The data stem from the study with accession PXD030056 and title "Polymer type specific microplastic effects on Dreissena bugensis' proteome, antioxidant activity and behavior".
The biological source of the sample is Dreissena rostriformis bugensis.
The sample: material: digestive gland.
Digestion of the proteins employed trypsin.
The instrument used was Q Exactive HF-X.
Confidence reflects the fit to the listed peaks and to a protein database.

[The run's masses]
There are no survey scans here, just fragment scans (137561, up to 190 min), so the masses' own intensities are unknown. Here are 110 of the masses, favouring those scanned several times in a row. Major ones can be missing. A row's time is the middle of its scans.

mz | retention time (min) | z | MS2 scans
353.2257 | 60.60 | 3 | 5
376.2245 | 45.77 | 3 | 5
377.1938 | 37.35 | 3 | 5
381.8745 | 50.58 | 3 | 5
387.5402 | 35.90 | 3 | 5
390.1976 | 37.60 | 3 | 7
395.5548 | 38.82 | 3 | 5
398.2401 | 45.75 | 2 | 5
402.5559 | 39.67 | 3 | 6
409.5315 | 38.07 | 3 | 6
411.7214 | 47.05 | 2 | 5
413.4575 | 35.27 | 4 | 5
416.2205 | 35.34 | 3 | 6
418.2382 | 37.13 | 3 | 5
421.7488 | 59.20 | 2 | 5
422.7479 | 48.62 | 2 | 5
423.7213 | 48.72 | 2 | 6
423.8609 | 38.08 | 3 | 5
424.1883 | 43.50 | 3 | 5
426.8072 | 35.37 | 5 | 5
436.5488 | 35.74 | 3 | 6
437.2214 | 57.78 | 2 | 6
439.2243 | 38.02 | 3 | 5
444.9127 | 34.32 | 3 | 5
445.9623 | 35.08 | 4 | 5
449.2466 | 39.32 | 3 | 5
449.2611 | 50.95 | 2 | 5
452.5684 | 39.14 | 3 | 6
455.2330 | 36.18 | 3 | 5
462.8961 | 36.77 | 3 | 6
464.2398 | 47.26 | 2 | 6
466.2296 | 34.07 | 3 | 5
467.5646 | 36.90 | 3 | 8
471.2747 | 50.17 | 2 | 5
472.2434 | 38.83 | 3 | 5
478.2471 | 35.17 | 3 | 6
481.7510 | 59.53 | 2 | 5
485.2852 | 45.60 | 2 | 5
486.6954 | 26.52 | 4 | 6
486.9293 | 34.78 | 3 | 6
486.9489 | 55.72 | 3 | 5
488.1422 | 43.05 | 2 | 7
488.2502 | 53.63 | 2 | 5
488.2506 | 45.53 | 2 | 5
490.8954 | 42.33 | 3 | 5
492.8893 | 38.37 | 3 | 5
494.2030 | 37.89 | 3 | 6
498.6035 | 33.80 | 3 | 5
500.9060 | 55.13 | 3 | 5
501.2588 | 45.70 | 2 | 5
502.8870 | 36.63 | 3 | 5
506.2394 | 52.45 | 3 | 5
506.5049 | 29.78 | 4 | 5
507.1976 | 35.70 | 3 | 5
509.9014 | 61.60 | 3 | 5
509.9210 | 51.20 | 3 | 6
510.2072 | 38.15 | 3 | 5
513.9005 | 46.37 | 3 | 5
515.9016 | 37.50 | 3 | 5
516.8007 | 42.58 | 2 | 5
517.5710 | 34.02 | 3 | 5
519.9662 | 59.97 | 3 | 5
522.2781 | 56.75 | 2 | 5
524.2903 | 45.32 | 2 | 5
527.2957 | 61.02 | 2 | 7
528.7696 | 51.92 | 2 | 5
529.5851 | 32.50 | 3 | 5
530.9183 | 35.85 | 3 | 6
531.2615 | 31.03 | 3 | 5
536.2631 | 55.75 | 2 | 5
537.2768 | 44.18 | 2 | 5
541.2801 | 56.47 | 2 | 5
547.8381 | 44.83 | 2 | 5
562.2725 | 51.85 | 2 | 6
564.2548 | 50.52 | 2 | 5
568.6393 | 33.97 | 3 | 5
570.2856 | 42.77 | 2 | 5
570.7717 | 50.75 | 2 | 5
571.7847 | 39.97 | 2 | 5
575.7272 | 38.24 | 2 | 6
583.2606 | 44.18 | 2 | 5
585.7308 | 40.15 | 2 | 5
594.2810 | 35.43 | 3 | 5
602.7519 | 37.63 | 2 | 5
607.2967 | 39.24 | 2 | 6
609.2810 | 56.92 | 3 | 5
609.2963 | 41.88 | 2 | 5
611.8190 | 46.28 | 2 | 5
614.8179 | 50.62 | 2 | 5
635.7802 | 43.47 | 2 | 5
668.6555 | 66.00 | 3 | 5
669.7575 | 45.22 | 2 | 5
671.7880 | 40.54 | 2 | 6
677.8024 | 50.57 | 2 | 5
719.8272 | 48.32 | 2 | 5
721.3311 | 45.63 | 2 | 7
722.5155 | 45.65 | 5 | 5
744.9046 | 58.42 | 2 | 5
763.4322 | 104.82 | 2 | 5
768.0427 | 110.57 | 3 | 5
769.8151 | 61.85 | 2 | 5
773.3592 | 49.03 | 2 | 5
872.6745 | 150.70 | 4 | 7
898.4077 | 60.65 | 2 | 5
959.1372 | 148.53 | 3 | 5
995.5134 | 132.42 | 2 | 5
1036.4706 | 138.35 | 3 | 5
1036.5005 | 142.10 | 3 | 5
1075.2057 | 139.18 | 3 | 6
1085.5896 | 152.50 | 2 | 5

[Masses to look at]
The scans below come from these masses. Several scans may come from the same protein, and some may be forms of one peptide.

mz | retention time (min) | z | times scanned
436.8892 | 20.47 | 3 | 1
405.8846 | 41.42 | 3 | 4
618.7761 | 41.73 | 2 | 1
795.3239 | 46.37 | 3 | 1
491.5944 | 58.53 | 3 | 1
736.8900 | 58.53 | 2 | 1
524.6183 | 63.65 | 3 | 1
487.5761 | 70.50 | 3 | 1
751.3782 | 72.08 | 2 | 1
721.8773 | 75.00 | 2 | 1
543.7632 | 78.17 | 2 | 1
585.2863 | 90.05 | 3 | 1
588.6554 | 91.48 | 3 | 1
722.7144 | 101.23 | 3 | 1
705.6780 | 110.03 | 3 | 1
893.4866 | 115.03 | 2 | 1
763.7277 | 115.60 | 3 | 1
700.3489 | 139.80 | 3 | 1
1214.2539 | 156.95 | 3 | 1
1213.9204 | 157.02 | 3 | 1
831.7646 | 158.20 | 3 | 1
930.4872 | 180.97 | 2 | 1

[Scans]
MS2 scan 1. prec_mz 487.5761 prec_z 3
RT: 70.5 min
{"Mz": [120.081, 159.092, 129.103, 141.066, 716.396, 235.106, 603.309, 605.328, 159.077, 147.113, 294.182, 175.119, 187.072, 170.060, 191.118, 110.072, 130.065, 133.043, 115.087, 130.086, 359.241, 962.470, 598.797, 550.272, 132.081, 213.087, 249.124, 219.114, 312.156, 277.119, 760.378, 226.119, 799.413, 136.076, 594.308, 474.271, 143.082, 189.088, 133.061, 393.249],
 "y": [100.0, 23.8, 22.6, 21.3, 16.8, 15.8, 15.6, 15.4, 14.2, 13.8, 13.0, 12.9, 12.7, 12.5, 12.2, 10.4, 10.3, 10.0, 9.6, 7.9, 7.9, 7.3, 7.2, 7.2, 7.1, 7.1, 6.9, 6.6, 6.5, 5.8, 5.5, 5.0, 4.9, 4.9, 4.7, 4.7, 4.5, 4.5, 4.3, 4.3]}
Proposed sequence: WSGGDNKLEDLAR (high)
Protein: Cilia- and flagella-associated protein 45 (DPMN_193843, A0A9D3Y6I8, Dreissena polymorpha)
Fragment matches: 159.092: immonium W; 716.396: y6; 603.309: y5; 175.119: y1; 359.241: y3; 594.308: y11 2+; 474.271: y4

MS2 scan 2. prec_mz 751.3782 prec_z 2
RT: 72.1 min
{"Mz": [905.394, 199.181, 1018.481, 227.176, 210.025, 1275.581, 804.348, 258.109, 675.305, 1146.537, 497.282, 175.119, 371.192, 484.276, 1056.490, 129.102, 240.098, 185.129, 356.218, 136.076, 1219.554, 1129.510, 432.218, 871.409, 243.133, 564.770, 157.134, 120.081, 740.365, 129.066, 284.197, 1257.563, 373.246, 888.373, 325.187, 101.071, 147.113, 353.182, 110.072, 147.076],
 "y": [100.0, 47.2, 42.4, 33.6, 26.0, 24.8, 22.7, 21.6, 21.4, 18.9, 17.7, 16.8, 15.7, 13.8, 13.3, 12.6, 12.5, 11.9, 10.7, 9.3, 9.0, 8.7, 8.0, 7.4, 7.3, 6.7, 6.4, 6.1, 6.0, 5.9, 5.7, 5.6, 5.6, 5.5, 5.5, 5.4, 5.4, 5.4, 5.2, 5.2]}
Proposed sequence: LLEQITENEQER (high)
Protein: Cilia- and flagella-associated protein 45 (DPMN_193843, A0A9D3Y6I8, Dreissena polymorpha)
Fragment matches: 905.394: y7; 199.181: a2; 1018.481: y8; 227.176: b2; 1275.581: y10; 804.348: y6; 258.109: int EQ; 675.305: y5; 1146.537: y9; 175.119: y1; 371.192: int LEQ; 484.276: b4; 240.098: int EQ-H2O; 356.218: b3; 1129.510: y9-NH3; 432.218: y3; 243.133: int LE; 564.770: y9-H2O 2+; 1257.563: y10-H2O; 888.373: y7-NH3; 101.071: immonium Q; 353.182: int LEQ-H2O

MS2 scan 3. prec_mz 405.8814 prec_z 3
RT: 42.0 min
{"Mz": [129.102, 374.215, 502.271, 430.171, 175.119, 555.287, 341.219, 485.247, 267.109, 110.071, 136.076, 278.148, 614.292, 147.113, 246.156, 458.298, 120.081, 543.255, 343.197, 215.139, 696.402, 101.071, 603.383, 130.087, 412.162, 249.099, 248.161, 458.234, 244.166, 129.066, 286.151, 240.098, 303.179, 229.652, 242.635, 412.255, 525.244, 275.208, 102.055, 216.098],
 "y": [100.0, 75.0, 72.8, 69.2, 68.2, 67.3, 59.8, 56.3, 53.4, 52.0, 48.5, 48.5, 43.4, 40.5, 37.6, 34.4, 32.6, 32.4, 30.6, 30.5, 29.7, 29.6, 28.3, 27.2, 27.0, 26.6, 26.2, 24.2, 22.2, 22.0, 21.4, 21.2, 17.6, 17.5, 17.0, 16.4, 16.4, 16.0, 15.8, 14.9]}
Proposed sequence: EHYLAVQAQR isolated at M+1 (high)
Protein: Cilia- and flagella-associated protein 45 (DPMN_193843, A0A9D3Y6I8, Dreissena polymorpha)
Fragment matches: 374.215: y3; 502.271: y4; 430.171: b3; 175.119: y1; 485.247: y4-NH3; 267.109: b2; 110.071: immonium H; 136.076: immonium Y; 614.292: b5; 543.255: b4; 101.071: immonium Q; 412.162: b3-H2O; 249.099: b2-H2O; 286.151: y2-NH3; 303.179: y2; 412.255: int LAVQ; 525.244: b4-H2O; 102.055: a1

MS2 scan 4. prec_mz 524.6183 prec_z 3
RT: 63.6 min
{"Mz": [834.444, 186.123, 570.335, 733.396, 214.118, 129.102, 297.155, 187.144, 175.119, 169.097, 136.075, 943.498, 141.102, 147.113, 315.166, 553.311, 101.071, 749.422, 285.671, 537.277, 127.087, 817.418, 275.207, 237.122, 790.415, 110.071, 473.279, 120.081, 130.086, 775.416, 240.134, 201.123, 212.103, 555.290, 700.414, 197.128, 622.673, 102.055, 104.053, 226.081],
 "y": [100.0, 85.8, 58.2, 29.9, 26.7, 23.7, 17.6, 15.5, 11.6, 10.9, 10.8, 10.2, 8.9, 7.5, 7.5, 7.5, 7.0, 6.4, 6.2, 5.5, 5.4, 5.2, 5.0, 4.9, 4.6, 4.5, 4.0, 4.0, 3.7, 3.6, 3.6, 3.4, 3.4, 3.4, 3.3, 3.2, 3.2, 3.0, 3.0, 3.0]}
Proposed sequence: QNAIQIQEEIEKK isolated at M+1 (medium)
Protein: Cilia- and flagella-associated protein 45 (DPMN_193843, A0A9D3Y6I8, Dreissena polymorpha), if the peptide is right
Fragment matches: 129.102: y1-H2O; 147.113: y1; 101.071: a1; 537.277: b5-H2O; 275.207: y2; 130.086: y1-NH3; 775.416: y6; 555.290: b5; 102.055: immonium E; 226.081: b2-NH3

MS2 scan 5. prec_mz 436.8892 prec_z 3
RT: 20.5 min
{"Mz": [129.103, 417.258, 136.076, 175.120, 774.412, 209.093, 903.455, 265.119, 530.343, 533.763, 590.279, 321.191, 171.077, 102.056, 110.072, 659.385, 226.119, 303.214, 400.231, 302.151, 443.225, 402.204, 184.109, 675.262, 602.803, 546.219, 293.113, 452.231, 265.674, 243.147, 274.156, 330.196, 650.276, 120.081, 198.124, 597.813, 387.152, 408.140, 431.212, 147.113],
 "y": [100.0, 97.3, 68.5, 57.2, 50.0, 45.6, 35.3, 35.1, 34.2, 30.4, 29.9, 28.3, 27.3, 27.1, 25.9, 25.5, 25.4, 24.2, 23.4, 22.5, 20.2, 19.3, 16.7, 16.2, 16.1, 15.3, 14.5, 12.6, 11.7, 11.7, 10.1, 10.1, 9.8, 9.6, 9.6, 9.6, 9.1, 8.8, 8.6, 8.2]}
Proposed sequence: NKYEDEINKR (high)
Protein: Keratin, type II cytoskeletal 1 (KRT1, P04264, Homo sapiens) (or a close relative), a common contaminant
Fragment matches: 417.258: y3; 136.076: immonium Y; 175.120: y1; 774.412: y6; 903.455: y7; 265.119: int YE-CO; 530.343: y4; 533.763: y8 2+; 321.191: y5-H2O 2+; 102.056: immonium E; 659.385: y5; 226.119: b2-NH3; 303.214: y2; 400.231: y3-NH3; 443.225: y7-H2O 2+; 293.113: int YE; 452.231: y7 2+; 265.674: y4 2+; 243.147: b2; 330.196: y5 2+; 650.276: b5; 597.813: y9 2+; 408.140: int YED; 431.212: prec-NH3 3+

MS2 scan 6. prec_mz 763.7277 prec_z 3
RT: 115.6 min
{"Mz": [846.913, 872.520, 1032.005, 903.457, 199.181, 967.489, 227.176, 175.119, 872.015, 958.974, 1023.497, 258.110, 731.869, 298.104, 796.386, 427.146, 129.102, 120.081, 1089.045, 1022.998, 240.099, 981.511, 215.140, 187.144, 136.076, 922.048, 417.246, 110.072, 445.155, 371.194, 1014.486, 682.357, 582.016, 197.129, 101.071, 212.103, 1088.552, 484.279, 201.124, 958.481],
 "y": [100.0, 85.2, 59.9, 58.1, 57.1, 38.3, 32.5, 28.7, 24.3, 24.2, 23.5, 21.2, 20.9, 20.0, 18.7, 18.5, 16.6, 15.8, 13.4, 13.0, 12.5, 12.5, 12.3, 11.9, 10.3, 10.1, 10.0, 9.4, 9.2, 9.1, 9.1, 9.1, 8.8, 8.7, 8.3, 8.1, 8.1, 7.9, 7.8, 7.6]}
Against scan 2, the neutral mass is about 787.42 Da heavier. The peaks in common include that scan's b2, b4 and y1.
Proposed sequence: LLEQITENEQERLFELER (high)
Protein: Cilia- and flagella-associated protein 45 (DPMN_193843, A0A9D3Y6I8, Dreissena polymorpha)
Fragment matches: 846.913: y13 2+; 1032.005: y16 2+; 903.457: y14 2+; 199.181: a2; 967.489: y15 2+; 227.176: b2; 175.119: y1; 958.974: y15-NH3 2+; 1023.497: y16-NH3 2+; 258.110: int EQ; 731.869: y11 2+; 796.386: y12 2+; 120.081: immonium F; 1089.045: y17 2+ M+1; 1022.998: y16-H2O 2+; 240.099: int EQ-H2O; 215.140: int IT; 187.144: int IT-CO; 417.246: y3; 371.194: int LEQ; 197.129: int IT-H2O; 101.071: immonium Q; 1088.552: y17 2+; 484.279: b4; 958.481: y15-H2O 2+

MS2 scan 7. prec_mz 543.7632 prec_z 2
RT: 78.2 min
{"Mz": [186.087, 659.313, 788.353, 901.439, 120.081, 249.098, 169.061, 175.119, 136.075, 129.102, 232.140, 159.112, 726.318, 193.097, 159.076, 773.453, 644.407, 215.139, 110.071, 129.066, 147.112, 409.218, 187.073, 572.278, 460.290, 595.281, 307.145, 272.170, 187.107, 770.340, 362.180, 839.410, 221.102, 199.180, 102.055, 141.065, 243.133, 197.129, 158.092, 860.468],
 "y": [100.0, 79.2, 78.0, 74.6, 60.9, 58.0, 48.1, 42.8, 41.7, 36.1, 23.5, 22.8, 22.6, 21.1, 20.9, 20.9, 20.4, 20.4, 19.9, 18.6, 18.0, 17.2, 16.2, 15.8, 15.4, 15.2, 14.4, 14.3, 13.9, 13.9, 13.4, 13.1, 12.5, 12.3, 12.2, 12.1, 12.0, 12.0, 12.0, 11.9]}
Proposed sequence: GQLESYFSR (high)
Protein: HTH La-type RNA-binding domain-containing protein (DPMN_185403, A0A9D4I8P4, Dreissena polymorpha)
Fragment matches: 186.087: b2; 659.313: y5; 788.353: y6; 901.439: y7; 120.081: immonium F; 169.061: b2-NH3; 175.119: y1; 136.075: immonium Y; 215.139: int LE-CO; 409.218: y3; 572.278: y4; 770.340: y6-H2O; 102.055: immonium E; 243.133: int LE; 158.092: a2

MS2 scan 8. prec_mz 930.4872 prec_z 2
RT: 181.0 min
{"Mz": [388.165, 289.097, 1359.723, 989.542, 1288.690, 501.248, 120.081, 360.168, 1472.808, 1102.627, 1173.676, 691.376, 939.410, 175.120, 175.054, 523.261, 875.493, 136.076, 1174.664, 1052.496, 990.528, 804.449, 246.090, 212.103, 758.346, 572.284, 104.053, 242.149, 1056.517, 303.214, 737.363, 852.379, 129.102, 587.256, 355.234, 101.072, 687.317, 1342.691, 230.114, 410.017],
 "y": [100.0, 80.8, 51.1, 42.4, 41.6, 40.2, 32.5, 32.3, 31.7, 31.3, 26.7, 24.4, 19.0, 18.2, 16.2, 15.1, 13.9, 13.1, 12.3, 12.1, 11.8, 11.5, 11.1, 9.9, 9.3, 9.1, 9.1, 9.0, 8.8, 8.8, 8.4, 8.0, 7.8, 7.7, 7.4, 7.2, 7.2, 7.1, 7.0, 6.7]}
Proposed sequence: GAC[Carbamidomethyl]VLHVRWLAASYTR (medium)
Protein: Uncharacterized protein (DPMN_123416, A0A9D4GUE7, Dreissena polymorpha), if the peptide is right
Fragment matches: 388.165: b4; 289.097: b3; 1359.723: y11; 501.248: b5; 360.168: a4; 1472.808: y12; 175.120: y1; 136.076: immonium Y; 212.103: int AAS-H2O; 737.363: b7; 101.072: a2; 1342.691: y11-NH3; 230.114: int AAS

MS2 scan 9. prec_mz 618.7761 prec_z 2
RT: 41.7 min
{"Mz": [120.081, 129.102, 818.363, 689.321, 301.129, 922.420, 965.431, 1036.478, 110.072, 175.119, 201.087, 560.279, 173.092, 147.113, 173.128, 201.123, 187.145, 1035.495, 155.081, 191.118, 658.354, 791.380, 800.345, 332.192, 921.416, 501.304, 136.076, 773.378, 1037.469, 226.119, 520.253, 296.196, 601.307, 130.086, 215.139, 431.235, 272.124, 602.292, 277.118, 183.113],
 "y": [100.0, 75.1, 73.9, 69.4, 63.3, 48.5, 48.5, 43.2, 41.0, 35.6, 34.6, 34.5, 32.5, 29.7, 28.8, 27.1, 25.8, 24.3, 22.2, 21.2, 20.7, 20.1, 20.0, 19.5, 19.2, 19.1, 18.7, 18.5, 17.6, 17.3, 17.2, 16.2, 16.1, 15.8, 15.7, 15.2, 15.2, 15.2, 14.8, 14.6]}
Proposed sequence: EAAFEEEQQR (high)
Protein: Cilia- and flagella-associated protein 45 (DPMN_193843, A0A9D3Y6I8, Dreissena polymorpha)
Fragment matches: 120.081: immonium F; 818.363: y6; 689.321: y5; 965.431: y7; 1036.478: y8; 175.119: y1; 201.087: b2; 560.279: y4; 173.092: a2; 431.235: y3; 272.124: b3; 277.118: int FE

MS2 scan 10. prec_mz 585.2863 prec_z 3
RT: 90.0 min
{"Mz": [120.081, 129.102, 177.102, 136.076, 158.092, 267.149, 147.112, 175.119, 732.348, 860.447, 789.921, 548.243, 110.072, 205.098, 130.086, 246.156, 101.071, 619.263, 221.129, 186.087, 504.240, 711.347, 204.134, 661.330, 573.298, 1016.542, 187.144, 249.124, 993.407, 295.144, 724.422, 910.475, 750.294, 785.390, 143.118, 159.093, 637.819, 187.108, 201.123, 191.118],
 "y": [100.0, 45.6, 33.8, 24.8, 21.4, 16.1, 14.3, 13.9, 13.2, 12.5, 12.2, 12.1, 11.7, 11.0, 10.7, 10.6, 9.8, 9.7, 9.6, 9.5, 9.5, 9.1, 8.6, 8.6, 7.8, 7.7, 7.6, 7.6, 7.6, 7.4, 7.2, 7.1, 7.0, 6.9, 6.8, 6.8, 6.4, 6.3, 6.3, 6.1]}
Proposed sequence: NAFFEEGVKLDEEAR (high)
Protein: Cilia- and flagella-associated protein 45 (DPMN_193843, A0A9D3Y6I8, Dreissena polymorpha)
Fragment matches: 120.081: immonium F; 158.092: a2; 267.149: int FF-CO; 175.119: y1; 732.348: y6; 860.447: y7; 246.156: y2; 619.263: y5; 186.087: b2; 504.240: y4; 711.347: y12 2+; 573.298: y10 2+; 1016.542: y9; 295.144: int FF; 637.819: y11 2+

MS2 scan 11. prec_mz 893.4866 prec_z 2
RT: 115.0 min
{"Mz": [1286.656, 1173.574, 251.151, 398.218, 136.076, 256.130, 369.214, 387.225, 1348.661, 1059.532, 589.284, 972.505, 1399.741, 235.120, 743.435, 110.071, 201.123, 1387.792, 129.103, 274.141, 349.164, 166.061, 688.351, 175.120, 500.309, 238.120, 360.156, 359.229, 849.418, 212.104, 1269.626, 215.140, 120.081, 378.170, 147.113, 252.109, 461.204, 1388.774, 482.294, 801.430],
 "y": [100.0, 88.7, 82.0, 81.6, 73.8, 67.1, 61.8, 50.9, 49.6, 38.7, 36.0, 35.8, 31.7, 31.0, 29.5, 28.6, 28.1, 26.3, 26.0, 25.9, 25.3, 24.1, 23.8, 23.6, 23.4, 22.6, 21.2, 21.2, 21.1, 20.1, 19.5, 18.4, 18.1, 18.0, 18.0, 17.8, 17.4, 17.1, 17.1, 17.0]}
Proposed sequence: ATTLLINSGNIVNWNR (high)
Protein: GCS light chain (DPMN_177925, A0A9D4E9M4, Dreissena polymorpha)
Fragment matches: 1286.656: y11; 1173.574: y10; 256.130: b3-H2O; 369.214: b4-H2O; 387.225: b4; 1059.532: y9; 589.284: y4; 972.505: y8; 1399.741: y12; 274.141: b3; 688.351: y5; 175.120: y1; 500.309: b5; 359.229: a4; 1269.626: y11-NH3; 215.140: int TL; 482.294: b5-H2O; 801.430: y6

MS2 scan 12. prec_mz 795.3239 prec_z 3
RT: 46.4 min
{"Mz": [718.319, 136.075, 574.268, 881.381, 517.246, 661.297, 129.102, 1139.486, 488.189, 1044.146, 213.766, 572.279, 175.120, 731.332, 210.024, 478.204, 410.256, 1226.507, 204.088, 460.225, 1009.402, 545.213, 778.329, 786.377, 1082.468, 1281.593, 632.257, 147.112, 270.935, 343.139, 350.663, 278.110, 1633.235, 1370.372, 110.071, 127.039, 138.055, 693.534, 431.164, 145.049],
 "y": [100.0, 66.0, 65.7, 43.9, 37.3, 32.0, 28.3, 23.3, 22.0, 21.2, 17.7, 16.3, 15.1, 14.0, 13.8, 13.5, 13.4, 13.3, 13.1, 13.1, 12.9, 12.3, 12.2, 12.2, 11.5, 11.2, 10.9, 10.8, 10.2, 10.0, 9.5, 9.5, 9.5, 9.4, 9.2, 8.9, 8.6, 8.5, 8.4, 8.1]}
Proposed sequence: GGGGGGYGSGGSSYGSGGGSYGSGGGGGGGR (fairly high)
Protein: Keratin, type II cytoskeletal 1 (KRT1, P04264, Homo sapiens) (or a close relative), a common contaminant
Fragment matches: 718.319: y10; 136.075: immonium Y; 574.268: y8; 881.381: y11; 517.246: y7; 661.297: y9; 1139.486: y15; 488.189: b7-H2O; 175.120: y1; 1226.507: y16; 460.225: y6; 545.213: b8-H2O; 1082.468: y14; 343.139: b6; 350.663: y10-H2O 2+; 278.110: int GGY

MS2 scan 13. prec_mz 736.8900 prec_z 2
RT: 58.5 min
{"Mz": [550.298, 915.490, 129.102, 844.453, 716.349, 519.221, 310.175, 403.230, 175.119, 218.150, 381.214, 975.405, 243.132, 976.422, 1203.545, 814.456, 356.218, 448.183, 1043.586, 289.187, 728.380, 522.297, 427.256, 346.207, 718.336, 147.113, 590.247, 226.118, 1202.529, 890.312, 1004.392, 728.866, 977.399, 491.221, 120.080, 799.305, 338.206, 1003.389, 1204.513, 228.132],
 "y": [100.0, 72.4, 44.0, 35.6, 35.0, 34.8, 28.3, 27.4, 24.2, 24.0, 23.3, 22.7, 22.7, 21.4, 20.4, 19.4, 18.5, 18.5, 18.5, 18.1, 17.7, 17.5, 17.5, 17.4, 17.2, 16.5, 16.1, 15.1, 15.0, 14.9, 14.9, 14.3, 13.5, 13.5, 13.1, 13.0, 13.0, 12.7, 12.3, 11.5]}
Proposed sequence: SDLNKANEEILAR (fairly high)
Protein: Cilia- and flagella-associated protein 45 (DPMN_193843, A0A9D3Y6I8, Dreissena polymorpha)
Fragment matches: 915.490: y8; 844.453: y7; 175.119: y1; 356.218: int EIL; 1043.586: y9; 728.380: prec-NH3 2+; 522.297: y9 2+; 427.256: int EILA; 338.206: int EIL-H2O

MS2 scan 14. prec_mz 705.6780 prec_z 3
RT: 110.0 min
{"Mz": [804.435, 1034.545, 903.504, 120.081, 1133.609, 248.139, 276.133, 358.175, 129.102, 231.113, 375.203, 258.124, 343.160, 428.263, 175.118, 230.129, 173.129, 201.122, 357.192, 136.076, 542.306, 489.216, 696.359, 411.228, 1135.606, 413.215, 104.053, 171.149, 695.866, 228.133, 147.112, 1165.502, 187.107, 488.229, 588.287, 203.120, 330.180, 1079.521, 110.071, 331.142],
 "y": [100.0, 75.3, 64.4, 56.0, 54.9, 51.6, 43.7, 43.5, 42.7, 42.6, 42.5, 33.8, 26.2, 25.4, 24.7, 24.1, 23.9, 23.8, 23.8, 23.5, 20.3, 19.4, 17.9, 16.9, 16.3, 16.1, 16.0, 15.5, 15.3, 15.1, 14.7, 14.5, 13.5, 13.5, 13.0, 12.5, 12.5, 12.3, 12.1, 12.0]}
Proposed sequence: LNDLEEEAKEM[Oxidation]AEHLLSK (low)
Protein: Cilia- and flagella-associated protein 45 (DPMN_193843, A0A9D3Y6I8, Dreissena polymorpha), if the peptide is right
Fragment matches: 129.102: y1-H2O; 343.160: b3; 104.053: immonium M; 228.133: b2; 147.112: y1; 110.071: immonium H

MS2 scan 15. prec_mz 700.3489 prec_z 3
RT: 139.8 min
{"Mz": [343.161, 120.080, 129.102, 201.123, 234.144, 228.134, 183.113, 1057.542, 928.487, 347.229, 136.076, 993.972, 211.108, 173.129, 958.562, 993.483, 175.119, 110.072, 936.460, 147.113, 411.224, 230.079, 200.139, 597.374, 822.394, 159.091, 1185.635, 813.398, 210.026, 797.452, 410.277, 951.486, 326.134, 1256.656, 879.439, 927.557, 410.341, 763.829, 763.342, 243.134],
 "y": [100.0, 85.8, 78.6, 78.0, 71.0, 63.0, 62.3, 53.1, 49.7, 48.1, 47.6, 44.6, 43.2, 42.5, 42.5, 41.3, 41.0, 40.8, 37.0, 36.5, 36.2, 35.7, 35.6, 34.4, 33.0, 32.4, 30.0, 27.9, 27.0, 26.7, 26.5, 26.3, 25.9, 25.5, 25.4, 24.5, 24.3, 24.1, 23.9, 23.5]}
Proposed sequence: LNDLEEEAKEMAEHLLSK (high)
Protein: Cilia- and flagella-associated protein 45 (DPMN_193843, A0A9D3Y6I8, Dreissena polymorpha)
Fragment matches: 343.161: b3; 129.102: y1-H2O; 201.123: int LS; 234.144: y2; 228.134: b2; 183.113: int LS-H2O; 1057.542: y9; 928.487: y8; 347.229: y3; 211.108: b2-NH3; 173.129: int LS-CO; 993.483: y17 2+; 110.072: immonium H; 936.460: y16 2+; 147.113: y1; 230.079: int ND; 200.139: a2; 597.374: y5; 822.394: y14 2+; 1185.635: y10; 813.398: y14-H2O 2+; 797.452: y7; 326.134: b3-NH3; 1256.656: y11; 243.134: int LE

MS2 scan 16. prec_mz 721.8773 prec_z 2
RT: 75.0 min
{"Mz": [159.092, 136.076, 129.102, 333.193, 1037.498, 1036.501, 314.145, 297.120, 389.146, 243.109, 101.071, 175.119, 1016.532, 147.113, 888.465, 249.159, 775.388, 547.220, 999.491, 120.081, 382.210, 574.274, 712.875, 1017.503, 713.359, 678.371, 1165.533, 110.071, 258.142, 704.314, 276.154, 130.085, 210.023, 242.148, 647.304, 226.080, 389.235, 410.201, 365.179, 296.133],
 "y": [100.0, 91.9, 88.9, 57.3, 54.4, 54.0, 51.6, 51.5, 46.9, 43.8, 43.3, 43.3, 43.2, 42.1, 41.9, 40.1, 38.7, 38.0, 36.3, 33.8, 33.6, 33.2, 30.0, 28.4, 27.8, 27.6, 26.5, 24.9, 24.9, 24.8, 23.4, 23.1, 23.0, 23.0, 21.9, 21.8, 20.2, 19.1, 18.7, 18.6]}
Proposed sequence: QNAIQIQEEIEK (high)
Protein: Cilia- and flagella-associated protein 45 (DPMN_193843, A0A9D3Y6I8, Dreissena polymorpha)
Fragment matches: 129.102: y1-H2O; 1037.498: b9-NH3; 1036.501: b9-H2O; 314.145: b3; 297.120: b3-NH3; 243.109: b2; 101.071: a1; 1016.532: y8; 147.113: y1; 888.465: y7; 775.388: y6; 999.491: y8-NH3; 712.875: prec-H2O 2+; 713.359: prec-NH3 2+; 258.142: y2-H2O; 276.154: y2; 130.085: y1-NH3; 242.148: int IQ; 226.080: b2-NH3; 389.235: y3; 410.201: b4-NH3; 296.133: b3-H2O

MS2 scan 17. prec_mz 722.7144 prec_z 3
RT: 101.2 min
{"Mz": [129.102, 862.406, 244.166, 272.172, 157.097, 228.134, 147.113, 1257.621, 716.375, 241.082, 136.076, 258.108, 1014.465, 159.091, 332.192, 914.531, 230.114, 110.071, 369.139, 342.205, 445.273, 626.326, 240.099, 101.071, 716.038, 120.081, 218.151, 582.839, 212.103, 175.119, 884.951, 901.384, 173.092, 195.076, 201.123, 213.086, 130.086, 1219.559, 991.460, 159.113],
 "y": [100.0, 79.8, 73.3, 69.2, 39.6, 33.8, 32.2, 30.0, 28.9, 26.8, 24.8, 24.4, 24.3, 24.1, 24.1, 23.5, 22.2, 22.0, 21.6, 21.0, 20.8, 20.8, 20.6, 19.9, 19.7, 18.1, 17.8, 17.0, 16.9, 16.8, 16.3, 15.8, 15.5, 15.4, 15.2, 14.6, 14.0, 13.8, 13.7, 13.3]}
Proposed sequence: QEQEDEIKHLNELILNAK isolated at M+2 (fairly high)
Protein: Cilia- and flagella-associated protein 45 (DPMN_193843, A0A9D3Y6I8, Dreissena polymorpha)
Fragment matches: 129.102: y1-H2O; 147.113: y1; 716.375: prec-NH3 3+; 241.082: b2-NH3; 258.108: b2; 332.192: y3; 914.531: y8; 230.114: a2; 110.071: immonium H; 369.139: b3-NH3; 445.273: y4; 240.099: b2-H2O; 101.071: a1; 716.038: prec-H2O 3+; 218.151: y2; 582.839: y10 2+; 201.123: y2-NH3; 130.086: y1-NH3

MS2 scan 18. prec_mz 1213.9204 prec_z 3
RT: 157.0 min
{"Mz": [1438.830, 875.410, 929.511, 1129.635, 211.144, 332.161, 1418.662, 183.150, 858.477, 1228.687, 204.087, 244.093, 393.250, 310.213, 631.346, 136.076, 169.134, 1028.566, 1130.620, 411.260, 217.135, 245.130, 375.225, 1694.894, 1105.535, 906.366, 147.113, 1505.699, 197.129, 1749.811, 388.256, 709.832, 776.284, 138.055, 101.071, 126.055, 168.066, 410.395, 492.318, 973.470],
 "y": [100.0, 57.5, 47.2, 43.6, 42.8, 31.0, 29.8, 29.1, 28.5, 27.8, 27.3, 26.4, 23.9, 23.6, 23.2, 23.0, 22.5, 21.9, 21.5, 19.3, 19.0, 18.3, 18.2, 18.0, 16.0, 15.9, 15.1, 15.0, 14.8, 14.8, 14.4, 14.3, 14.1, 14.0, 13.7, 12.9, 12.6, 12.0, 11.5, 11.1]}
Proposed sequence: ENLSNDSYLQSQMDADQYVPIVTVANLDQIQK (fairly high)
Protein: HTH La-type RNA-binding domain-containing protein (DPMN_185403, A0A9D4I8P4, Dreissena polymorpha)
Fragment matches: 1438.830: y13; 929.511: y8; 1129.635: y10; 858.477: y7; 1228.687: y11; 244.093: b2; 310.213: int VPI; 631.346: y5; 136.076: immonium Y; 1028.566: y9; 411.260: int PIVT; 147.113: y1; 388.256: y3; 101.071: immonium Q
Probably mixed in: TSQSQLTSVVHGILSGVPVPFSPTDTNAC[Carbamidomethyl]NGIVEK (3+, m/z 1213.95): 375.225: y3; 1105.535: y10; 1418.662: y13; 1505.699: y14; 1749.811: y16

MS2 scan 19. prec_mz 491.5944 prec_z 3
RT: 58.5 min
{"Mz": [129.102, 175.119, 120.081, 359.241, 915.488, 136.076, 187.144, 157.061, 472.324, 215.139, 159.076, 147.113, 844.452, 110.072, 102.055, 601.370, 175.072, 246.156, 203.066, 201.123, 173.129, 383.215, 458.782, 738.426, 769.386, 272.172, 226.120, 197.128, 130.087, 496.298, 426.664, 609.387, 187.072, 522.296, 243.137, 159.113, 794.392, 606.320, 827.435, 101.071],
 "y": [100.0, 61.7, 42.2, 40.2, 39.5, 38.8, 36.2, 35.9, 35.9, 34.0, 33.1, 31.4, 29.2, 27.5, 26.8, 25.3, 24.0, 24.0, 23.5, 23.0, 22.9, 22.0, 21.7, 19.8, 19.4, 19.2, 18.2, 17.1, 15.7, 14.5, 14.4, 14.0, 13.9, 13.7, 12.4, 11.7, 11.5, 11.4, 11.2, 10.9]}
The same neutral mass as scan 13, in a different charge state and at about the same time. The peaks in common include that scan's y1, y7, y8 and y9 2+.
Proposed sequence: SDLNKANEEILAR (high)
Protein: Cilia- and flagella-associated protein 45 (DPMN_193843, A0A9D3Y6I8, Dreissena polymorpha)
Fragment matches: 175.119: y1; 359.241: y3; 915.488: y8; 472.324: y4; 844.452: y7; 102.055: immonium E; 601.370: y5; 175.072: a2; 246.156: y2; 203.066: b2; 522.296: y9 2+

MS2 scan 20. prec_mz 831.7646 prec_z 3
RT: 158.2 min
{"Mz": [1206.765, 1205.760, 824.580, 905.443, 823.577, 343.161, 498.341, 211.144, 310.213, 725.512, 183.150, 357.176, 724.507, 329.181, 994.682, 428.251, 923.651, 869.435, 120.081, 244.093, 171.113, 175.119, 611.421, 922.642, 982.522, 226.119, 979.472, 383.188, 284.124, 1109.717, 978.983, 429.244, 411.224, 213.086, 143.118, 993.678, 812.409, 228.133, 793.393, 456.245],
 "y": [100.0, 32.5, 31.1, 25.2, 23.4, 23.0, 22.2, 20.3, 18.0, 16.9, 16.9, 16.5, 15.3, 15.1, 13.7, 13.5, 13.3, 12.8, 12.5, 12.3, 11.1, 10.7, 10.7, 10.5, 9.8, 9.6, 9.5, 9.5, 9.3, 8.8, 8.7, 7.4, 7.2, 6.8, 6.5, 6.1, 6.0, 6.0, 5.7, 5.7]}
Proposed sequence: GGIPIVFPQFGPWDLGPQHGFAR (fairly high)
Protein: glucose-6-phosphate 1-epimerase (DPMN_159639, A0A9D4EL07, Dreissena polymorpha)
Fragment matches: 905.443: y16 2+; 869.435: y8; 120.081: immonium F; 175.119: y1; 982.522: y9; 978.983: y17 2+; 812.409: y7; 228.133: b3
Probably mixed in: VAGDLPDAVVIIPILR (2+, m/z 831.00): 171.113: b2; 343.161: b4; 456.245: b5; 498.341: y4; 611.421: y5; 724.507: y6; 823.577: y7; 922.642: y8; 993.678: y9; 1205.760: y11

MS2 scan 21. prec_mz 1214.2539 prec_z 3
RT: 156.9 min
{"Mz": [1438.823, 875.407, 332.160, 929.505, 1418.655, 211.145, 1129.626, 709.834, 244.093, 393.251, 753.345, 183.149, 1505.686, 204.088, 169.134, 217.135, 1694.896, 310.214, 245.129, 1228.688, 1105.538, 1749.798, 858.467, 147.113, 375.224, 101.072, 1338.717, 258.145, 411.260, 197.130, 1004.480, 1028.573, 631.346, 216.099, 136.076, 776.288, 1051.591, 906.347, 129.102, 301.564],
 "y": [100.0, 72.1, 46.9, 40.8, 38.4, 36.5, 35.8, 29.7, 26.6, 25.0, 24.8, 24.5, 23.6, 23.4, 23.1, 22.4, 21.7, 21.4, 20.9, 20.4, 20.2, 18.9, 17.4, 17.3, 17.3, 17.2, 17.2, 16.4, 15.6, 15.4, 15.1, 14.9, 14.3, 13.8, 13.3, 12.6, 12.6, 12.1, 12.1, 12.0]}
Proposed sequence: ENLSNDSYLQSQMDADQYVPIVTVANLDQIQK isolated at M+1 (low) / ENLSN[Deamidated]DSYLQSQMDADQYVPIVTVANLDQIQK (very low)
Protein: HTH La-type RNA-binding domain-containing protein (DPMN_185403, A0A9D4I8P4, Dreissena polymorpha), if the peptide is right
Fragment matches for the first candidate: 1438.823: y13; 929.505: y8; 1129.626: y10; 244.093: b2; 310.214: int VPI; 1228.688: y11; 858.467: y7; 147.113: y1; 101.072: immonium Q; 258.145: y2-NH3; 411.260: int PIVT; 1028.573: y9; 631.346: y5; 216.099: a2; 136.076: immonium Y; 906.347: b8-NH3; 129.102: y1-H2O

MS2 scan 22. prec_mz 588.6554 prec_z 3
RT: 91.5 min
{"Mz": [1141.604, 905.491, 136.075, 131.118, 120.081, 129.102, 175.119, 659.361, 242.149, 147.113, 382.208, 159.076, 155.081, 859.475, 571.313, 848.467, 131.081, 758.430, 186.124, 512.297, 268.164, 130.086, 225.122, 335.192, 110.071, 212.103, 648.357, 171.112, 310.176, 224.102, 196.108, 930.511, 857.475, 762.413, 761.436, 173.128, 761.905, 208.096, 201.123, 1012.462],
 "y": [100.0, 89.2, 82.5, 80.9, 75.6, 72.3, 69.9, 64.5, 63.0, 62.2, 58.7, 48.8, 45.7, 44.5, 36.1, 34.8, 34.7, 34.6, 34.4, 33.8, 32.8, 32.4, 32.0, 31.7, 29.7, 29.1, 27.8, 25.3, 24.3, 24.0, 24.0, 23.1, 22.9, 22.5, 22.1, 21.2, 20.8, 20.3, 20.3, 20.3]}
Proposed sequence: LQPGLNPNATVFSLHR (high)
Protein: HTH La-type RNA-binding domain-containing protein (DPMN_185403, A0A9D4I8P4, Dreissena polymorpha)
Fragment matches: 1141.604: y10; 905.491: b9; 120.081: immonium F; 175.119: y1; 659.361: y5; 242.149: b2; 382.208: int PGLN; 155.081: int PG; 859.475: y7; 571.313: y10 2+; 758.430: y6; 512.297: y4; 268.164: int PGL; 225.122: b2-NH3; 110.071: immonium H; 212.103: int NP; 171.112: int GL; 930.511: y8; 762.413: y14 2+ M+1; 173.128: int TV-CO; 761.905: y14 2+; 201.123: int TV

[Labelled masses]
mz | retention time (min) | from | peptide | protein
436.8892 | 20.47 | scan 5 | NKYEDEINKR | KRT1 of Homo sapiens (or a close relative), a contaminant
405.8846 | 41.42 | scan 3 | EHYLAVQAQR isolated at M+1 | Cilia- and flagella-associated protein 45 (A0A9D3Y6I8)
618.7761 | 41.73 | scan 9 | EAAFEEEQQR | Cilia- and flagella-associated protein 45 (A0A9D3Y6I8)
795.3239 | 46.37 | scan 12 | GGGGGGYGSGGSSYGSGGGSYGSGGGGGGGR | KRT1 of Homo sapiens (or a close relative), a contaminant
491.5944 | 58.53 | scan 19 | SDLNKANEEILAR | Cilia- and flagella-associated protein 45 (A0A9D3Y6I8)
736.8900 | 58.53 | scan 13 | SDLNKANEEILAR | Cilia- and flagella-associated protein 45 (A0A9D3Y6I8)
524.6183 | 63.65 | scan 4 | QNAIQIQEEIEKK isolated at M+1 (uncertain) | Cilia- and flagella-associated protein 45 (A0A9D3Y6I8), if the peptide is right
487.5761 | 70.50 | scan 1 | WSGGDNKLEDLAR | Cilia- and flagella-associated protein 45 (A0A9D3Y6I8)
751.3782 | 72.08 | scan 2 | LLEQITENEQER | Cilia- and flagella-associated protein 45 (A0A9D3Y6I8)
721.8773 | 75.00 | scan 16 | QNAIQIQEEIEK | Cilia- and flagella-associated protein 45 (A0A9D3Y6I8)
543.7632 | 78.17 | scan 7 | GQLESYFSR | HTH La-type RNA-binding domain-containing protein (A0A9D4I8P4)
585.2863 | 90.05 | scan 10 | NAFFEEGVKLDEEAR | Cilia- and flagella-associated protein 45 (A0A9D3Y6I8)
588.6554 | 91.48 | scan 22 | LQPGLNPNATVFSLHR | HTH La-type RNA-binding domain-containing protein (A0A9D4I8P4)
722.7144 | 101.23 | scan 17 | QEQEDEIKHLNELILNAK isolated at M+2 | Cilia- and flagella-associated protein 45 (A0A9D3Y6I8)
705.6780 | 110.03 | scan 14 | LNDLEEEAKEM[Oxidation]AEHLLSK (uncertain) | Cilia- and flagella-associated protein 45 (A0A9D3Y6I8), if the peptide is right
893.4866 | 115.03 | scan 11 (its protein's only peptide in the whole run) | ATTLLINSGNIVNWNR | GCS light chain (A0A9D4E9M4) (rests on one peptide)
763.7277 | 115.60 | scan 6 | LLEQITENEQERLFELER | Cilia- and flagella-associated protein 45 (A0A9D3Y6I8)
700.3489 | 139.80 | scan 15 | LNDLEEEAKEMAEHLLSK | Cilia- and flagella-associated protein 45 (A0A9D3Y6I8)
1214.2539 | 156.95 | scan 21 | ENLSNDSYLQSQMDADQYVPIVTVANLDQIQK isolated at M+1 (uncertain) | HTH La-type RNA-binding domain-containing protein (A0A9D4I8P4), if the peptide is right
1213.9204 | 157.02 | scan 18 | ENLSNDSYLQSQMDADQYVPIVTVANLDQIQK | HTH La-type RNA-binding domain-containing protein (A0A9D4I8P4)
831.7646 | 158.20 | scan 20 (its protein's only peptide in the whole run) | GGIPIVFPQFGPWDLGPQHGFAR | glucose-6-phosphate 1-epimerase (A0A9D4EL07) (rests on one peptide)
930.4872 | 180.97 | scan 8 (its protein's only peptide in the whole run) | GAC[Carbamidomethyl]VLHVRWLAASYTR (uncertain) | Uncharacterized protein (A0A9D4GUE7), if the peptide is right (rests on one peptide)

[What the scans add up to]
- Scans 1, 2, 3, 6, 9, 10, 13, 15, 16, 17 and 19: 10 peptides of Cilia- and flagella-associated protein 45 (DPMN_193843, A0A9D3Y6I8, Dreissena polymorpha). These scans cover residues 56-68, 169-186, 192-209, 244-255, 268-285, 320-332, 358-367, 439-448 and 501-515 of its 553 residues. Scans 4 and 14 may belong here too.
- Scans 5 and 12: 2 peptides of Keratin, type II cytoskeletal 1 (KRT1, P04264, Homo sapiens), a common contaminant. These scans cover residues 268-277 and 519-549 of its 644 residues.
- Scans 7, 18 and 22: 3 peptides of HTH La-type RNA-binding domain-containing protein (DPMN_185403, A0A9D4I8P4, Dreissena polymorpha). These scans cover residues 24-39 and 197-237 of its 1045 residues. Scan 21 may belong here too.